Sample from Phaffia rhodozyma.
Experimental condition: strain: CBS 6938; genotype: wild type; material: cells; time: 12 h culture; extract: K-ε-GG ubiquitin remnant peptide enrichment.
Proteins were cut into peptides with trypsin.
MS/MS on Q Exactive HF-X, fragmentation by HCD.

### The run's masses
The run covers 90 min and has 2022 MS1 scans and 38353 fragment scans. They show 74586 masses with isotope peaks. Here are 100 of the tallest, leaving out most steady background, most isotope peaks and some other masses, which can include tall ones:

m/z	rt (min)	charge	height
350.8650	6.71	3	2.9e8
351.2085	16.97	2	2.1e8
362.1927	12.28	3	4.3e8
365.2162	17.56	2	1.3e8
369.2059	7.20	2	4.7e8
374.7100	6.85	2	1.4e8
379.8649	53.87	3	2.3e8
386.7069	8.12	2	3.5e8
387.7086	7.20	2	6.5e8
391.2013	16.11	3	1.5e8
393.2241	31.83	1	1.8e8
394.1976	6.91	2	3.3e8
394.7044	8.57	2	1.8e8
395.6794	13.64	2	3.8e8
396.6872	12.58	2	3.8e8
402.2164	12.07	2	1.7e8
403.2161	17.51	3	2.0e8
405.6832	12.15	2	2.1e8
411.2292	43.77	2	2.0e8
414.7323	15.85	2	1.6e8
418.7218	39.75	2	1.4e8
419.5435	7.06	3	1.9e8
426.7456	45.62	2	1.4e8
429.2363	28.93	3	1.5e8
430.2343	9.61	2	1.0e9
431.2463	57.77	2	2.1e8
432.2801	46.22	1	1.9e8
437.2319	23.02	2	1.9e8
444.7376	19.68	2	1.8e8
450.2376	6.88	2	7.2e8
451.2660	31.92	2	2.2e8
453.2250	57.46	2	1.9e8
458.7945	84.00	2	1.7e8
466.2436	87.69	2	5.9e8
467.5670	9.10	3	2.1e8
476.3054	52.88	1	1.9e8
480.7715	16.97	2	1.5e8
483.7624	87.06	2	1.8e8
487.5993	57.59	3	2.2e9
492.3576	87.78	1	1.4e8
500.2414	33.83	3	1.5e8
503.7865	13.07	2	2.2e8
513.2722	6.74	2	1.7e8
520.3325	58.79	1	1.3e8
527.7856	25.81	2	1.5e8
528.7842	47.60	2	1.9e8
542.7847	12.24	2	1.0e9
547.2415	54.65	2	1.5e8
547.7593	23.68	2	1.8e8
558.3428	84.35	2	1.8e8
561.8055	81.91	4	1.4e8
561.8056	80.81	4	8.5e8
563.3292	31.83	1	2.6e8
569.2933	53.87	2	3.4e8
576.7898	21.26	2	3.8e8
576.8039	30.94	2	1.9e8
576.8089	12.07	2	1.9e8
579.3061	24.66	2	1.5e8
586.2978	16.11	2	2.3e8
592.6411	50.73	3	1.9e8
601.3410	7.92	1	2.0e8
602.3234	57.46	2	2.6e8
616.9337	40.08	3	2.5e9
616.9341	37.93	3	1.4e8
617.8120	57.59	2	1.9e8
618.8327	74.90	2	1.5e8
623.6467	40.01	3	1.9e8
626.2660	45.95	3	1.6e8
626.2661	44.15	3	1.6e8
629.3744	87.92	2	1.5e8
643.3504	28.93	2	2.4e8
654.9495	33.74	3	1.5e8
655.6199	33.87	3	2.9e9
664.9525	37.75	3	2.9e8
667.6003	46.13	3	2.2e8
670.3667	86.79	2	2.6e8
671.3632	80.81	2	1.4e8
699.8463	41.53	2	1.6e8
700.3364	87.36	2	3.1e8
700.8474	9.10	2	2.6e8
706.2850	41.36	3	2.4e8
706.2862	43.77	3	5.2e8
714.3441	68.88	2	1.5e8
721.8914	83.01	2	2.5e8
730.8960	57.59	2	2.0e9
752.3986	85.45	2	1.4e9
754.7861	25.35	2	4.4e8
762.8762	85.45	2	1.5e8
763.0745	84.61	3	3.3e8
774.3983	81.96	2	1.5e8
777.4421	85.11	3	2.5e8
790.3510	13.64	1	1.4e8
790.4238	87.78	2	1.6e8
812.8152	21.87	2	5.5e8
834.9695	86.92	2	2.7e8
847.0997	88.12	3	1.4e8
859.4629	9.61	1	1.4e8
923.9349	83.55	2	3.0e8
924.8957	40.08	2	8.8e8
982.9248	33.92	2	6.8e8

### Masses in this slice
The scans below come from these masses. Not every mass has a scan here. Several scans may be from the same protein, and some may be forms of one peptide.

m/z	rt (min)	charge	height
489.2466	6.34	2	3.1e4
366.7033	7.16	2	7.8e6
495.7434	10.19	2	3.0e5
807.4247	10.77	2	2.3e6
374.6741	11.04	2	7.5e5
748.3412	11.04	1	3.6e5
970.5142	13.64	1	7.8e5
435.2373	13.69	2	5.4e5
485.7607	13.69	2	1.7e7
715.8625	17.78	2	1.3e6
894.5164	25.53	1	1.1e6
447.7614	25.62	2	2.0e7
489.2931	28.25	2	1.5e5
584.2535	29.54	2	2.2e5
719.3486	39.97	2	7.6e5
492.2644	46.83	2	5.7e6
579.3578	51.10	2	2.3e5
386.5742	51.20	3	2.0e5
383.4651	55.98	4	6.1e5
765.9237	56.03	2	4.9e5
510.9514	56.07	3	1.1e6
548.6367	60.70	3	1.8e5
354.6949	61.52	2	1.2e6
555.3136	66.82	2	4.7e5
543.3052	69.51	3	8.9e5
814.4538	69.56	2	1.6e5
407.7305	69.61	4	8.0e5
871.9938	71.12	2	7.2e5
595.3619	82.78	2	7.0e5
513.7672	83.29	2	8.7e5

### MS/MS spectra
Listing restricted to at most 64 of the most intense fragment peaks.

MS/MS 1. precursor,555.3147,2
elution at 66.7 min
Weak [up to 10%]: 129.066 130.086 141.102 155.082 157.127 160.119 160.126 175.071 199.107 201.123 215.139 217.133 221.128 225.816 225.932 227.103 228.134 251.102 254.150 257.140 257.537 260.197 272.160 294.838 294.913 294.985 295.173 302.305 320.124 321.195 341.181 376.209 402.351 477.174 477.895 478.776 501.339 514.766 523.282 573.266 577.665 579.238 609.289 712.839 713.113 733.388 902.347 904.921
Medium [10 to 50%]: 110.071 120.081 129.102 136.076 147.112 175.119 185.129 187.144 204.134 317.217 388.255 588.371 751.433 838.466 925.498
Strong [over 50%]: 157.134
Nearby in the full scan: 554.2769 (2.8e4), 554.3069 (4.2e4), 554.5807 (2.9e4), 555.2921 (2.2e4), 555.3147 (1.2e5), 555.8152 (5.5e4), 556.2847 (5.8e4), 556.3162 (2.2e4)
Sequences that fit:
1. ALSSYSLALGK - 99%
Protein: BAR domain-containing family (A0A0F7SNC3, Phaffia rhodozyma)
Fragment matches: 157.13 [a2]; 925.50 [y9]; 185.13 [b2]; 136.08 [immonium Y]; 204.13 [y2]; 588.37 [y6]; 317.22 [y3]; 129.10 [y1-H2O]; 388.26 [y4]; 838.47 [y8]; 751.43 [y7]; 147.11 [y1]; 272.16 [b3]; 254.15 [b3-H2O]; 201.12 [internal LS]; 130.09 [y1-NH3]; 341.18 [b4-H2O]; 609.29 [b6]; 501.34 [y5]; 251.10 [internal SY]; 175.07 [internal SS]

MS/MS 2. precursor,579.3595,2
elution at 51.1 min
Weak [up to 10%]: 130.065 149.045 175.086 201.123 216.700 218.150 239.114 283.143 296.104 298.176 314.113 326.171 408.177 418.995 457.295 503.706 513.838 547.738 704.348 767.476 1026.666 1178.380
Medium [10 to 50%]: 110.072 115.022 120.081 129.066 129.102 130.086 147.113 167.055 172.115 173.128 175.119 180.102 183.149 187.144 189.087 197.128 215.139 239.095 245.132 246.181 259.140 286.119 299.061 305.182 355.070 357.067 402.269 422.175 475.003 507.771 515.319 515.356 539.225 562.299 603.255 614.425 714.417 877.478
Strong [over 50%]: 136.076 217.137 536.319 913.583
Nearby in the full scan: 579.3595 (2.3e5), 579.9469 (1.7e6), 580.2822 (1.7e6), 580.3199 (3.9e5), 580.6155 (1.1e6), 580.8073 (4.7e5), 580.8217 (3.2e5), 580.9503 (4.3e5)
Sequences that fit:
1. MIGK(+114.04)VIGVVK - 99%
Protein: Adenylosuccinate synthetase (A0A0F7SNP7, Phaffia rhodozyma)
Fragment matches: 217.14 [a2]; 913.58 [y8]; 129.10 [y1-H2O]; 147.11 [y1]; 130.09 [y1-NH3]; 614.43 [y6]; 402.27 [y4]; 245.13 [b2]; 515.36 [y5]; 246.18 [y2]; 513.84 [y9++]; 1026.67 [y9]; 457.30 [y8++]

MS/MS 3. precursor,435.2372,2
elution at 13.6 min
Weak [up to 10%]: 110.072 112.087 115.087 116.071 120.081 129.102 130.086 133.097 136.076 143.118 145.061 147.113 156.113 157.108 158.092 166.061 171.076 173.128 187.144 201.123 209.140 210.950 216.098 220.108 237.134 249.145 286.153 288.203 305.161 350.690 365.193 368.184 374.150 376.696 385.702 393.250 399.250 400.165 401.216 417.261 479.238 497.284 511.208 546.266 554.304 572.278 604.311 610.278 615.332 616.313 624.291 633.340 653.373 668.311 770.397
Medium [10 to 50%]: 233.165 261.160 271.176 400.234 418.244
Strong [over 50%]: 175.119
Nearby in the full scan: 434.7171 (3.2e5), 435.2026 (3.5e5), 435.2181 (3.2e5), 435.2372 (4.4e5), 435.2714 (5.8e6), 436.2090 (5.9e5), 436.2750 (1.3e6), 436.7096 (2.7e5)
Sequences that fit:
1. VHQNMLK - 90%
Protein: BAR domain-containing family (A0A0F7SNC3, Phaffia rhodozyma)
Fragment matches: 385.70 [y6++]; 110.07 [immonium H]; 129.10 [y1-H2O]; 237.13 [b2]; 147.11 [y1]; 130.09 [y1-NH3]; 633.34 [y5]; 479.24 [b4]; 616.31 [y5-NH3]; 209.14 [a2]; 610.28 [b5]; 770.40 [y6]; 365.19 [b3]

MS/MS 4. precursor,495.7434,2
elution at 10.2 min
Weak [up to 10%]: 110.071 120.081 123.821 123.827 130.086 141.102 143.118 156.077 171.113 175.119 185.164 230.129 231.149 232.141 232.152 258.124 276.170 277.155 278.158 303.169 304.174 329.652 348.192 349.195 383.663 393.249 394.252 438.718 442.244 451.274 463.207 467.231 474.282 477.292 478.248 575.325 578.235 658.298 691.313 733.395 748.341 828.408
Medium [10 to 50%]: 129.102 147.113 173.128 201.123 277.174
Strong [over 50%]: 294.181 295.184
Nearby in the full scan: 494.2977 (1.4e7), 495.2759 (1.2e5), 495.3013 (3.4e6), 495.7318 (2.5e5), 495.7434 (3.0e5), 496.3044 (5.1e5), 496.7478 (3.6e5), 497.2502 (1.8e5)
Sequences that fit:
1. K(+114.04)GLDC(+57.02)AGR - 90%
Protein: Adenylosuccinate synthetase (A0A0F7SNP7, Phaffia rhodozyma)
Fragment matches: 748.34 [y7]; 578.24 [y5]; 175.12 [y1]; 463.21 [y4]; 691.31 [y6]; 232.14 [y2]

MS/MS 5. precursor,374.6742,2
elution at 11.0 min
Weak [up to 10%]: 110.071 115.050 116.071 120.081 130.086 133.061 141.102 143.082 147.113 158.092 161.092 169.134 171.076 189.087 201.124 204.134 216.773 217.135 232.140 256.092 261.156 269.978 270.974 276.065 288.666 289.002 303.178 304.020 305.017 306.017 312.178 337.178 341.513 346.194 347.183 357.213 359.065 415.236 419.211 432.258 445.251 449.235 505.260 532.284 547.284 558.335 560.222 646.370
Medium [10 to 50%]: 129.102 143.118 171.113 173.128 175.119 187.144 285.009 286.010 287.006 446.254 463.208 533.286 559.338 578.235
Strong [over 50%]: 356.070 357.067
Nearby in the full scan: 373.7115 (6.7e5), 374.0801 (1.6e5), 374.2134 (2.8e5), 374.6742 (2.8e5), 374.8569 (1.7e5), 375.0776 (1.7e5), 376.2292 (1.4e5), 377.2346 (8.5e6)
Relative to scan 4, the neutral mass is about 242.14 Da lighter. Recurring here: that scan's y1, y2, y4 and y5.
Sequences that fit:
1. GLDC(+57.02)AGR - 98%
Protein: Adenylosuccinate synthetase (A0A0F7SNP7, Phaffia rhodozyma)
Fragment matches: 143.12 [a2]; 578.24 [y5]; 463.21 [y4]; 175.12 [y1]; 171.11 [b2]; 303.18 [y3]; 232.14 [y2]; 158.09 [y1-NH3]; 560.22 [y5-H2O]

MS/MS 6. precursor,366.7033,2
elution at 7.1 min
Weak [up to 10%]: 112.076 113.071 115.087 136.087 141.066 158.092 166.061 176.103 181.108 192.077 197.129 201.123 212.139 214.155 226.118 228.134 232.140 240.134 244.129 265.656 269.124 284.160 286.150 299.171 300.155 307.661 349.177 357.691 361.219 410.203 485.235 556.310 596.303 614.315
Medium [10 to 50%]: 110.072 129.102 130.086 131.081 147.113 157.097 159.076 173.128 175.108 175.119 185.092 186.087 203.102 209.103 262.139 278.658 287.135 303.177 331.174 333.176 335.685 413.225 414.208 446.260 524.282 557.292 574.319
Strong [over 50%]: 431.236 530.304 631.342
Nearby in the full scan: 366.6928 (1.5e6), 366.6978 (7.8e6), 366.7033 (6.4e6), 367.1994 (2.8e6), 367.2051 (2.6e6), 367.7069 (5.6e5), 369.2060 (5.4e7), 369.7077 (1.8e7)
Sequences that fit:
1. TTVQAGR - 98%
Protein: BAR domain-containing family (A0A0F7SNC3, Phaffia rhodozyma)
Fragment matches: 530.30 [y5]; 431.24 [y4]; 175.11 [a2]; 303.18 [y3]; 203.10 [b2]; 185.09 [b2-H2O]; 414.21 [y4-NH3]; 173.13 [internal TV-CO]; 175.12 [y1]; 413.23 [y4-H2O]; 284.16 [b3-H2O]; 299.17 [internal VQA]; 228.13 [internal VQ]; 158.09 [y1-NH3]; 232.14 [y2]; 265.66 [y5++]; 286.15 [y3-NH3]; 201.12 [internal TV]

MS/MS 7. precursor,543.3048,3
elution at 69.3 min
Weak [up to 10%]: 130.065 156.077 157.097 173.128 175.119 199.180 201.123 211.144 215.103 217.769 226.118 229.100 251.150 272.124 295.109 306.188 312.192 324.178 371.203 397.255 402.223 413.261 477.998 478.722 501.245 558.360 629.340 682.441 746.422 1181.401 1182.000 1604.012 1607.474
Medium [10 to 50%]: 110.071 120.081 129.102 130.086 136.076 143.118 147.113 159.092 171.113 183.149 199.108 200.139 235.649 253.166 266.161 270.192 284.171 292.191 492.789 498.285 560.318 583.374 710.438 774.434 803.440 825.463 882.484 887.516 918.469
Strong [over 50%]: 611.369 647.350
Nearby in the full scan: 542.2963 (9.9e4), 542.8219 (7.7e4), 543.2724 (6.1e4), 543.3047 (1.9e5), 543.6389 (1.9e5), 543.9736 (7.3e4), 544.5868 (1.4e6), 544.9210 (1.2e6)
Sequences that fit:
1. LRPMIVDGVSYLHK - 99%
Protein: Adenylosuccinate synthetase (A0A0F7SNP7, Phaffia rhodozyma)
Fragment matches: 611.37 [b5]; 647.35 [y5]; 498.29 [b4]; 882.48 [b8]; 129.10 [y1-H2O]; 284.17 [y2]; 918.47 [y8]; 583.37 [a5]; 110.07 [immonium H]; 147.11 [y1]; 253.17 [b2-NH3]; 803.44 [y7]; 266.16 [y2-H2O]; 710.44 [b6]; 825.46 [b7]; 136.08 [immonium Y]; 130.09 [y1-NH3]; 560.32 [y4]; 270.19 [b2]; 397.26 [y3]; 175.12 [b3-H2O++]; 306.19 [b5++]; 324.18 [y5++]; 402.22 [y7++]; 682.44 [a6]; 251.15 [internal LH]; 272.12 [internal VDG]; 215.10 [internal VD]; 501.25 [internal SYLH]; 229.10 [internal PM]; 746.42 [y6]; 629.34 [y5-H2O]; 157.10 [internal GV]

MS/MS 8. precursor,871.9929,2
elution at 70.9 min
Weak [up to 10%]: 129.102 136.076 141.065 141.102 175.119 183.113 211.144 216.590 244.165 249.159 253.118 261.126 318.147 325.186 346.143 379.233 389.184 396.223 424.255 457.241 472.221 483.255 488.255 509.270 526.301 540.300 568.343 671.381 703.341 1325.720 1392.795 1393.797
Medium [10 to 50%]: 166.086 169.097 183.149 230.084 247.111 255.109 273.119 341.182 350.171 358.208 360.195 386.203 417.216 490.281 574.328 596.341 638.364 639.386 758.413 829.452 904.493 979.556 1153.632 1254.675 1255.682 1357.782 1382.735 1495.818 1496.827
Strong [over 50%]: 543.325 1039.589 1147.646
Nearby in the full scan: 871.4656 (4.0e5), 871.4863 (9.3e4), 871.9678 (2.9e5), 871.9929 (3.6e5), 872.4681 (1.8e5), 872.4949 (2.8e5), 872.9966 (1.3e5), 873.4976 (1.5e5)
Sequences that fit:
1. GTNLPLPAPTAAPVAQPK - 90%
Protein: BAR domain-containing family (A0A0F7SNC3, Phaffia rhodozyma)
Fragment matches: 1147.65 [y12]; 273.12 [b3]; 1357.78 [y14]; 979.56 [y10]; 490.28 [y10++]; 639.39 [y6]; 255.11 [b3-H2O]; 358.21 [a4]; 574.33 [y12++]; 386.20 [b4]; 596.34 [b6]; 341.18 [internal APTA]; 379.23 [internal PLPA]; 325.19 [internal NLP]; 244.17 [y2]; 483.26 [b5]; 568.34 [a6]; 396.22 [internal PVAQ]; 509.27 [internal PAPTAA]; 141.07 [b2-H2O]; 129.10 [y1-H2O]
Apparently also in the isolation window: VM(+15.99)LGATNPLASQPGTIR [z=2] - 175.12 [y1]; 247.11 [b2]; 360.20 [b3]; 417.22 [b4]; 488.26 [b5]; 543.33 [y5]; 671.38 [y6]; 703.34 [b7]; 758.41 [y7]; 829.45 [y8]; 1039.59 [y10]; 1153.63 [y11]; 1254.68 [y12]; 1325.72 [y13]; 1382.74 [y14]; 1495.82 [y15]

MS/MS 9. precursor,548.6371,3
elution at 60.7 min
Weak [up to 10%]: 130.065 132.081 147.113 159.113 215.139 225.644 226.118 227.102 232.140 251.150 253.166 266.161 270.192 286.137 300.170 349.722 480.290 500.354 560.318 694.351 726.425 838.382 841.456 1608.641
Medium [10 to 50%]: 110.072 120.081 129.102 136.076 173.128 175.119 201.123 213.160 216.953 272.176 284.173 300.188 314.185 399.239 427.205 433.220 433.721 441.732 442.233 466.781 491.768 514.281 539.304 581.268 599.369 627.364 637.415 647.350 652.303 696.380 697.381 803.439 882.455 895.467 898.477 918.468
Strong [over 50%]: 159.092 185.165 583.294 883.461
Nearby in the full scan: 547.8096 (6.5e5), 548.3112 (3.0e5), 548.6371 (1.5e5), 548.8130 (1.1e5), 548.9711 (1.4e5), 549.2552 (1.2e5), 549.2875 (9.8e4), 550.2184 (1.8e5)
Against scan 7, this peptide measures about 16.00 Da heavier. The peaks in common include that scan's b2, y1, y2, y4, y5, y7 and y8. Moved by the same mass, divided by the ion's charge: that scan's b4 to 514.28, b5 to 627.36, b5++ to 314.19, b6 to 726.43, b7 to 841.46.
Sequences that fit:
1. LRPM(+15.99)IVDGVSYLHK - 99%
Protein: Adenylosuccinate synthetase (A0A0F7SNP7, Phaffia rhodozyma)
Fragment matches: 627.36 [b5]; 175.12 [b3-H2O++]; 514.28 [b4]; 647.35 [y5]; 110.07 [immonium H]; 918.47 [y8]; 136.08 [immonium Y]; 284.17 [y2]; 129.10 [y1-H2O]; 599.37 [a5]; 803.44 [y7]; 314.19 [b5++]; 898.48 [b8]; 253.17 [b2-NH3]; 147.11 [y1]; 266.16 [y2-H2O]; 270.19 [b2]; 560.32 [y4]; 726.43 [b6]; 841.46 [b7]
Apparently also in the isolation window: LVWLGVHDR [z=2] - 213.16 [b2]; 399.24 [b3]; 427.21 [y3]; 583.29 [y5]; 696.38 [y6]; 882.46 [y7]

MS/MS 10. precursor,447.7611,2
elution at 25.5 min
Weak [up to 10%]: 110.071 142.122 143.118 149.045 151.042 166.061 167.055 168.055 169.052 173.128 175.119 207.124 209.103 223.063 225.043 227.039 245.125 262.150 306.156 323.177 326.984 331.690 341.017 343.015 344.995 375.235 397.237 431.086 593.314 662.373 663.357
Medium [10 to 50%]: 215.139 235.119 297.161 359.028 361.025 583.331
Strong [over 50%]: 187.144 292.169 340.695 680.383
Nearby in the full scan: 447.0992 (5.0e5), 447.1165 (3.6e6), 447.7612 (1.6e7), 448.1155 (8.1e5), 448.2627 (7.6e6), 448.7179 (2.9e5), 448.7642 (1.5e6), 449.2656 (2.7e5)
Sequences that fit:
1. TLPHALSR - 95%
Protein: BAR domain-containing family (A0A0F7SNC3, Phaffia rhodozyma)
Fragment matches: 340.70 [y6++]; 187.14 [a2]; 680.38 [y6]; 292.17 [y5++]; 235.12 [internal PH]; 583.33 [y5]; 215.14 [b2]; 331.69 [y6-H2O++]; 375.24 [y3]; 207.12 [internal PH-CO]; 175.12 [y1]; 110.07 [immonium H]; 306.16 [internal PHA]; 663.36 [y6-NH3]; 262.15 [y2]; 397.24 [y7++]; 209.10 [internal HA]; 662.37 [y6-H2O]; 245.13 [y2-NH3]

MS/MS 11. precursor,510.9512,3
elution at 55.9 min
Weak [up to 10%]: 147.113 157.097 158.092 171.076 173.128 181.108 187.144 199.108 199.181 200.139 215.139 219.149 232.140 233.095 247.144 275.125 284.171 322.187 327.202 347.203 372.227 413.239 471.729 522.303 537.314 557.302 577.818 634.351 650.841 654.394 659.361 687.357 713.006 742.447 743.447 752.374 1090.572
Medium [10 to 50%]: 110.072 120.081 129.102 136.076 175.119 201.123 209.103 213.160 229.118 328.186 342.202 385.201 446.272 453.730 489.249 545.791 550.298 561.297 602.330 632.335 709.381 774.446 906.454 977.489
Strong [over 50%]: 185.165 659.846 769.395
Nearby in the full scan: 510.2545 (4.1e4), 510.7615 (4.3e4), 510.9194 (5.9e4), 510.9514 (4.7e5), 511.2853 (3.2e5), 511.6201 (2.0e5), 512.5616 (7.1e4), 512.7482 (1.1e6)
Sequences that fit:
1. LVDILAHHADVTAR - 99%
Protein: Adenylosuccinate synthetase (A0A0F7SNP7, Phaffia rhodozyma)
Fragment matches: 185.17 [a2]; 659.85 [y12++]; 769.40 [y7]; 453.73 [y8++]; 632.34 [y6]; 545.79 [y10++]; 110.07 [immonium H]; 213.16 [b2]; 328.19 [b3]; 906.45 [y8]; 709.38 [y13++]; 489.25 [y9++]; 201.12 [internal VT]; 446.27 [y4]; 385.20 [y7++]; 175.12 [y1]; 229.12 [internal DI]; 602.33 [y11++]; 342.20 [internal DIL]; 977.49 [y9]; 209.10 [internal AH]; 561.30 [y5]; 347.20 [y3]; 173.13 [internal VT-CO]; 413.24 [internal DILA]; 322.19 [internal LAH]; 650.84 [y12-H2O++]; 752.37 [y7-NH3]; 1090.57 [y10]; 275.13 [internal HH]; 158.09 [y1-NH3]; 181.11 [internal AH-CO]

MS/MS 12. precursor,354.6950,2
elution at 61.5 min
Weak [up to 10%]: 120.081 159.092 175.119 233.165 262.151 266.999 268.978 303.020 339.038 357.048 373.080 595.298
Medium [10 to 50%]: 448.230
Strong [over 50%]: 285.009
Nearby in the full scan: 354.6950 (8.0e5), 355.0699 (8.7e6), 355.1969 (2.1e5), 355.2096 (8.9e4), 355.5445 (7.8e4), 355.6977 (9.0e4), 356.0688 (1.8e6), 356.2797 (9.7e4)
Sequences that fit: unidentified

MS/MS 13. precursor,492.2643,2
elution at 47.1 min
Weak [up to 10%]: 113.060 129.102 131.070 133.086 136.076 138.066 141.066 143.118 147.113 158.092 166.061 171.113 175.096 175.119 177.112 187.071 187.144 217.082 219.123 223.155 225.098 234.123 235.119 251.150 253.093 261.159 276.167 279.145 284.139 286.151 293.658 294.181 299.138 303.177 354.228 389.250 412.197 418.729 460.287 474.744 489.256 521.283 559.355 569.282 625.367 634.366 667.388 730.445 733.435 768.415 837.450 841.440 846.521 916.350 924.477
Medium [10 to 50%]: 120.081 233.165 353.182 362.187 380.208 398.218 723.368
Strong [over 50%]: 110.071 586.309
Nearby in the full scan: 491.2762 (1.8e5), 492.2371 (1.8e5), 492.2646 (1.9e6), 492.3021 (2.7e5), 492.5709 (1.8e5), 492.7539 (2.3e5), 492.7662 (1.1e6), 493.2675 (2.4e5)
Sequences that fit:
1. FLHPWQR - 99%
Protein: BAR domain-containing family (A0A0F7SNC3, Phaffia rhodozyma)
Fragment matches: 586.31 [y4]; 110.07 [immonium H]; 362.19 [y5++]; 398.22 [b3]; 723.37 [y5]; 233.17 [a2]; 120.08 [immonium F]; 380.21 [b3-H2O]; 293.66 [y4++]; 175.12 [y1]; 251.15 [internal LH]; 223.16 [internal LH-CO]; 489.26 [y3]; 569.28 [y4-NH3]; 235.12 [internal HP]; 286.15 [y2-NH3]; 303.18 [y2]; 284.14 [internal PW]; 261.16 [b2]; 418.73 [y6++]; 412.20 [internal PWQ]; 158.09 [y1-NH3]

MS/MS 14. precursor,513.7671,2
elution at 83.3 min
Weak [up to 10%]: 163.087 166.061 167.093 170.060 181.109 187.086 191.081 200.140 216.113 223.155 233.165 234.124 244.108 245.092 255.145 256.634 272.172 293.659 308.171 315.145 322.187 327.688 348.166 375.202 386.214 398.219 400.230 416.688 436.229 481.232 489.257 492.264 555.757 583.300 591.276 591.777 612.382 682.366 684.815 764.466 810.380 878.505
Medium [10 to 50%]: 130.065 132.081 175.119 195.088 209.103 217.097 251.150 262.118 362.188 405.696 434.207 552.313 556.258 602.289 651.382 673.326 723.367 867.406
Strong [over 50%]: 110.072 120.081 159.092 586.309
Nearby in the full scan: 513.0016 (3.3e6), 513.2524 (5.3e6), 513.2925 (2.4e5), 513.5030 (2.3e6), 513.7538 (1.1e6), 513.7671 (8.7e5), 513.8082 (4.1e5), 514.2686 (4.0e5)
Compared with scan 13, the neutral mass is about 43.01 Da heavier. The peaks in common include scan 13's y1, y3, y4, y4++, y5 and y5++.
Sequences that fit:
1. (+43.01)-FLHPWQR - 75%
2. anything else - 25%
Protein: BAR domain-containing family (A0A0F7SNC3, Phaffia rhodozyma), if the peptide is right
Fragment matches: 120.08 [immonium F]; 110.07 [immonium H]; 159.09 [immonium W]; 586.31 [y4]; 251.15 [internal LH]; 175.12 [y1]; 362.19 [y5++]; 723.37 [y5]; 191.08 [b1]; 223.16 [internal LH-CO]; 163.09 [a1]; 293.66 [y4++]; 315.15 [internal WQ]; 489.26 [y3]

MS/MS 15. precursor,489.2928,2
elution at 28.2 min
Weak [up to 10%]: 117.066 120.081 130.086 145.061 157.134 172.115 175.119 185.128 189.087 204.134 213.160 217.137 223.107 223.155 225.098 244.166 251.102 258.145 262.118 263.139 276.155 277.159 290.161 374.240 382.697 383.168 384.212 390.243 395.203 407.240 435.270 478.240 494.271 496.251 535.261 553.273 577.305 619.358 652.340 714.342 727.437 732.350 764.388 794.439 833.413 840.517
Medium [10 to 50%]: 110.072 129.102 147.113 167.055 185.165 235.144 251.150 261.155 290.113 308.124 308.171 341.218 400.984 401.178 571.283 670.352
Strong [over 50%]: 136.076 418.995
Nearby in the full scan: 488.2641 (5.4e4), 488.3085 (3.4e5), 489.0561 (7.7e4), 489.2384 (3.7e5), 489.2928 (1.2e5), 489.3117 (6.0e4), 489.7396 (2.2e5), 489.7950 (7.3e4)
Sequences that fit:
1. HLAITTPPK - 99%
Protein: F-box domain (A0A0F7SMJ0, Phaffia rhodozyma)
Fragment matches: 110.07 [immonium H]; 341.22 [y3]; 251.15 [b2]; 129.10 [y1-H2O]; 147.11 [y1]; 223.16 [a2]; 244.17 [y2]; 727.44 [y7]; 130.09 [y1-NH3]; 619.36 [b6-H2O]; 435.27 [b4]; 840.52 [y8]

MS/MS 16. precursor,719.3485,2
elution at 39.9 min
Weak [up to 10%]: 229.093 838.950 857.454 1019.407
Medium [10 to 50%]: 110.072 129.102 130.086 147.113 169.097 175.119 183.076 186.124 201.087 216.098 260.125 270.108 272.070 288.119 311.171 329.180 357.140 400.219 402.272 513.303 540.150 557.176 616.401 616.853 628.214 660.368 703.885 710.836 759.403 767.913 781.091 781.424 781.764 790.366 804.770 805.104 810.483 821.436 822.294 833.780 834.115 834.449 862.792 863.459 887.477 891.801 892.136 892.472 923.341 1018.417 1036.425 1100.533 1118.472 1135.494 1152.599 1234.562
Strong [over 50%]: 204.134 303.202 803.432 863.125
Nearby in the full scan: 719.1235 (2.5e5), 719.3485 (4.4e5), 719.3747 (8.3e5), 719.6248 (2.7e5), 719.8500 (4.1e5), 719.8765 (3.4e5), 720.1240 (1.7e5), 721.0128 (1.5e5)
Sequences that fit:
1. C(+39.99)AGGNNAGHTIVVGK - 70%
2. anything else - 30%
Protein: Adenylosuccinate synthetase (A0A0F7SNP7, Phaffia rhodozyma), if the peptide is right
Fragment matches: 204.13 [y2]; 303.20 [y3]; 1135.49 [b12]; 129.10 [y1-H2O]; 810.48 [y8]; 710.84 [precursor-NH3++]; 402.27 [y4]; 1036.43 [b11]; 628.21 [b7]; 147.11 [y1]; 923.34 [b10]; 1234.56 [b13]; 557.18 [b6]; 186.12 [y2-H2O]; 1018.42 [b11-H2O]; 272.07 [b3]; 822.29 [b9]; 540.15 [b6-NH3]; 1118.47 [b12-NH3]; 110.07 [immonium H]; 130.09 [y1-NH3]; 616.40 [y6]; 1019.41 [b11-NH3]; 229.09 [internal GGN]

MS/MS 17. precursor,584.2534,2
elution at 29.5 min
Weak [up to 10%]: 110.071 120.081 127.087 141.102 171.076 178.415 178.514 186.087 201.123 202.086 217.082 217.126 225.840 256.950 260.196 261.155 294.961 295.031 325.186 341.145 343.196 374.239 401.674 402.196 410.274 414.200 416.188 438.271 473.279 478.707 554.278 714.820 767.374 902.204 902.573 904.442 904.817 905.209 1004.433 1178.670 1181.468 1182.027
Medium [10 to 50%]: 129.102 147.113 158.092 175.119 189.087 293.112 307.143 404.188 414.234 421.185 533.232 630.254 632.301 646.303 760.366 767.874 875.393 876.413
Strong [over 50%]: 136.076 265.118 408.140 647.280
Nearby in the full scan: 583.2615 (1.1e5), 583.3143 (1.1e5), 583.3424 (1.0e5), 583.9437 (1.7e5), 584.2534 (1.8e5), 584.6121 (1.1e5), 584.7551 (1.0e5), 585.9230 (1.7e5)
Sequences that fit:
1. YEDLPENC(+57.02)K - 99%
Protein: Adenylosuccinate synthetase (A0A0F7SNP7, Phaffia rhodozyma)
Fragment matches: 136.08 [immonium Y]; 647.28 [y5]; 265.12 [a2]; 408.14 [b3]; 293.11 [b2]; 875.39 [y7]; 129.10 [y1-H2O]; 421.19 [y3]; 760.37 [y6]; 307.14 [y2]; 147.11 [y1]; 630.25 [y5-NH3]; 1004.43 [y8]; 341.15 [internal PEN]

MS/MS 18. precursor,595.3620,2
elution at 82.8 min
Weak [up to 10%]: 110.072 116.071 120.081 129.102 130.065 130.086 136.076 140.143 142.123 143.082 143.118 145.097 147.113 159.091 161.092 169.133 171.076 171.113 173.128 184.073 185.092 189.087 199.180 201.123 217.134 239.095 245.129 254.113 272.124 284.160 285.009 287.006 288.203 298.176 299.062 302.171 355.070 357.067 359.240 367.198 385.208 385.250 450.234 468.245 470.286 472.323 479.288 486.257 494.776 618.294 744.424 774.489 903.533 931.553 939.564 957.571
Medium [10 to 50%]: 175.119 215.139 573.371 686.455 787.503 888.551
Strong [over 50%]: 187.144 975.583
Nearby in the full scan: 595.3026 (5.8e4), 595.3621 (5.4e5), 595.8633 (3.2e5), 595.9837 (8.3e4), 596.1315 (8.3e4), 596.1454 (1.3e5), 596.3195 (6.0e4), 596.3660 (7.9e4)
Sequences that fit:
1. TLSTTLTLAIR - 99%
Protein: BAR domain-containing family (A0A0F7SNC3, Phaffia rhodozyma)
Fragment matches: 187.14 [a2]; 975.58 [y9]; 215.14 [b2]; 573.37 [y5]; 787.50 [y7]; 686.46 [y6]; 888.55 [y8]; 175.12 [y1]; 173.13 [internal LS-CO]; 472.32 [y4]; 288.20 [y2]; 201.12 [internal LS]; 359.24 [y3]; 302.17 [b3]; 957.57 [y9-H2O]; 284.16 [b3-H2O]; 385.21 [b4-H2O]; 385.25 [y7-H2O++]; 486.26 [b5-H2O]; 171.08 [internal ST-H2O]; 479.29 [y9-H2O++]; 189.09 [internal ST]; 161.09 [internal ST-CO]

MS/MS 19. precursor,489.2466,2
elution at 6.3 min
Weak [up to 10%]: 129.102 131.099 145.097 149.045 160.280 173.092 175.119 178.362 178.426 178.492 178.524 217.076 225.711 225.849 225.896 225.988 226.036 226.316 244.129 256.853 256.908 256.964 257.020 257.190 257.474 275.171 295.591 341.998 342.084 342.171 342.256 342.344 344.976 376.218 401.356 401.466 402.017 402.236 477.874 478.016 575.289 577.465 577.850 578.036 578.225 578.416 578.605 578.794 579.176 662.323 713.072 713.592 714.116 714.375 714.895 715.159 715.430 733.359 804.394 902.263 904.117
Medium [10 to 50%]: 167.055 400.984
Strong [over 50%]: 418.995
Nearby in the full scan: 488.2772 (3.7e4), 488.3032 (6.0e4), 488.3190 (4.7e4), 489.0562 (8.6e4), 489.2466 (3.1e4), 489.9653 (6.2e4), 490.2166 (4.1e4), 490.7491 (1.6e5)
Sequences that fit: no peptide assigned

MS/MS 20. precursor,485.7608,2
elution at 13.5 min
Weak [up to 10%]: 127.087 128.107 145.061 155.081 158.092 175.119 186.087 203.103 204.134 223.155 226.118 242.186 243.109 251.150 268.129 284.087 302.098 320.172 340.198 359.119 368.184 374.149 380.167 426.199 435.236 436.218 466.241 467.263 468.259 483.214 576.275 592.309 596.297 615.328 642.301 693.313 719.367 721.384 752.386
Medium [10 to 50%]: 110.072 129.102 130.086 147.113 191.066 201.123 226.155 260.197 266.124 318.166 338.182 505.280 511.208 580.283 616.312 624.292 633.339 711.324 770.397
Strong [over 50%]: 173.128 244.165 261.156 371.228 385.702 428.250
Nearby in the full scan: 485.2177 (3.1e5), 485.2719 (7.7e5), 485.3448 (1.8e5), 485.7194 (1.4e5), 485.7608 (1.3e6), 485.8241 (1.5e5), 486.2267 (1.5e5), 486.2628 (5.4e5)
Compared with scan 3, the neutral mass is about 101.05 Da heavier. The two peak together, so the shorter may have broken off the longer in the ion source. The peaks in common include that scan's y1, y5, y6 and y6++. Shifted by that mass: that scan's b2 to 338.18 (b3 here), b3 to 466.24 (b4 here), b4 to 580.28 (b5 here), b5 to 711.32 (b6 here).
Sequences that fit:
1. TVHQNMLK - 99%
Protein: BAR domain-containing family (A0A0F7SNC3, Phaffia rhodozyma)
Fragment matches: 385.70 [y6++]; 173.13 [a2]; 770.40 [y6]; 147.11 [y1]; 129.10 [y1-H2O]; 110.07 [immonium H]; 130.09 [y1-NH3]; 633.34 [y5]; 511.21 [internal HQNM]; 580.28 [b5]; 505.28 [y4]; 711.32 [b6]; 338.18 [b3]; 266.12 [internal HQ]; 260.20 [y2]; 201.12 [b2]; 616.31 [y5-NH3]; 380.17 [internal HQN]; 435.24 [y7++]; 374.15 [internal QNM]; 320.17 [b3-H2O]; 242.19 [y2-H2O]; 243.11 [internal QN]; 466.24 [b4]; 693.31 [b6-H2O]

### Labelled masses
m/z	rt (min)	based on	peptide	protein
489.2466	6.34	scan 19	no label	-
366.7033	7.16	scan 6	TTVQAGR	BAR domain-containing family (A0A0F7SNC3)
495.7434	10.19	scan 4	K(+114.04)GLDC(+57.02)AGR	Adenylosuccinate synthetase (A0A0F7SNP7)
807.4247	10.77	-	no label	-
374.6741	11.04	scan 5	GLDC(+57.02)AGR	Adenylosuccinate synthetase (A0A0F7SNP7)
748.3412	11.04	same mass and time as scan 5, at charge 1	GLDC(+57.02)AGR	Adenylosuccinate synthetase (A0A0F7SNP7)
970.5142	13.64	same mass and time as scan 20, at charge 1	TVHQNMLK	BAR domain-containing family (A0A0F7SNC3)
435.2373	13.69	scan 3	VHQNMLK	BAR domain-containing family (A0A0F7SNC3)
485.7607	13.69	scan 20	TVHQNMLK	BAR domain-containing family (A0A0F7SNC3)
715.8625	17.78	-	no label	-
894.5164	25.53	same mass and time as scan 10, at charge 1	TLPHALSR	BAR domain-containing family (A0A0F7SNC3)
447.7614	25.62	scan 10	TLPHALSR	BAR domain-containing family (A0A0F7SNC3)
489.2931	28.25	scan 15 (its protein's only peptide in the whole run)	HLAITTPPK	F-box domain (A0A0F7SMJ0) (rests on one peptide)
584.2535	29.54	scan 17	YEDLPENC(+57.02)K	Adenylosuccinate synthetase (A0A0F7SNP7)
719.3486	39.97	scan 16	C(+39.99)AGGNNAGHTIVVGK (uncertain)	Adenylosuccinate synthetase (A0A0F7SNP7), if the peptide is right
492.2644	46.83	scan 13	FLHPWQR	BAR domain-containing family (A0A0F7SNC3)
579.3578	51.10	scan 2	MIGK(+114.04)VIGVVK	Adenylosuccinate synthetase (A0A0F7SNP7)
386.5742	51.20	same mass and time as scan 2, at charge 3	MIGK(+114.04)VIGVVK	Adenylosuccinate synthetase (A0A0F7SNP7)
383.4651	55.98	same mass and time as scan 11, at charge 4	LVDILAHHADVTAR	Adenylosuccinate synthetase (A0A0F7SNP7)
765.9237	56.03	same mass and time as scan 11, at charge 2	LVDILAHHADVTAR	Adenylosuccinate synthetase (A0A0F7SNP7)
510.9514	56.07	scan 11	LVDILAHHADVTAR	Adenylosuccinate synthetase (A0A0F7SNP7)
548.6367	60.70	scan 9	LRPM(+15.99)IVDGVSYLHK	Adenylosuccinate synthetase (A0A0F7SNP7)
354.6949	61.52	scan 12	no label	-
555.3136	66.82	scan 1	ALSSYSLALGK	BAR domain-containing family (A0A0F7SNC3)
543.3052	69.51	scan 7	LRPMIVDGVSYLHK	Adenylosuccinate synthetase (A0A0F7SNP7)
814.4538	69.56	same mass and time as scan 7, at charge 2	LRPMIVDGVSYLHK	Adenylosuccinate synthetase (A0A0F7SNP7)
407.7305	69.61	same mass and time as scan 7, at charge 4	LRPMIVDGVSYLHK	Adenylosuccinate synthetase (A0A0F7SNP7)
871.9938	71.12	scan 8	GTNLPLPAPTAAPVAQPK	BAR domain-containing family (A0A0F7SNC3)
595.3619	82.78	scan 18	TLSTTLTLAIR	BAR domain-containing family (A0A0F7SNC3)
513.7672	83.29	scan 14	(+43.01)-FLHPWQR (uncertain)	BAR domain-containing family (A0A0F7SNC3), if the peptide is right

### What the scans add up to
- Scans 1, 3, 6, 8, 10, 13, 18 and 20: 8 peptides of BAR domain-containing family (A0A0F7SNC3, Phaffia rhodozyma). These scans cover residues 32-38, 68-75, 116-141, 160-170 and 186-203 of its 309 residues. Scan 14 may belong here too.
- Scans 2, 4, 5, 7, 9, 11 and 17: 6 peptides of Adenylosuccinate synthetase (A0A0F7SNP7, Phaffia rhodozyma). These scans cover residues 27-40, 101-108, 205-218, 266-275 and 395-403 of its 435 residues. Scan 16 may belong here too.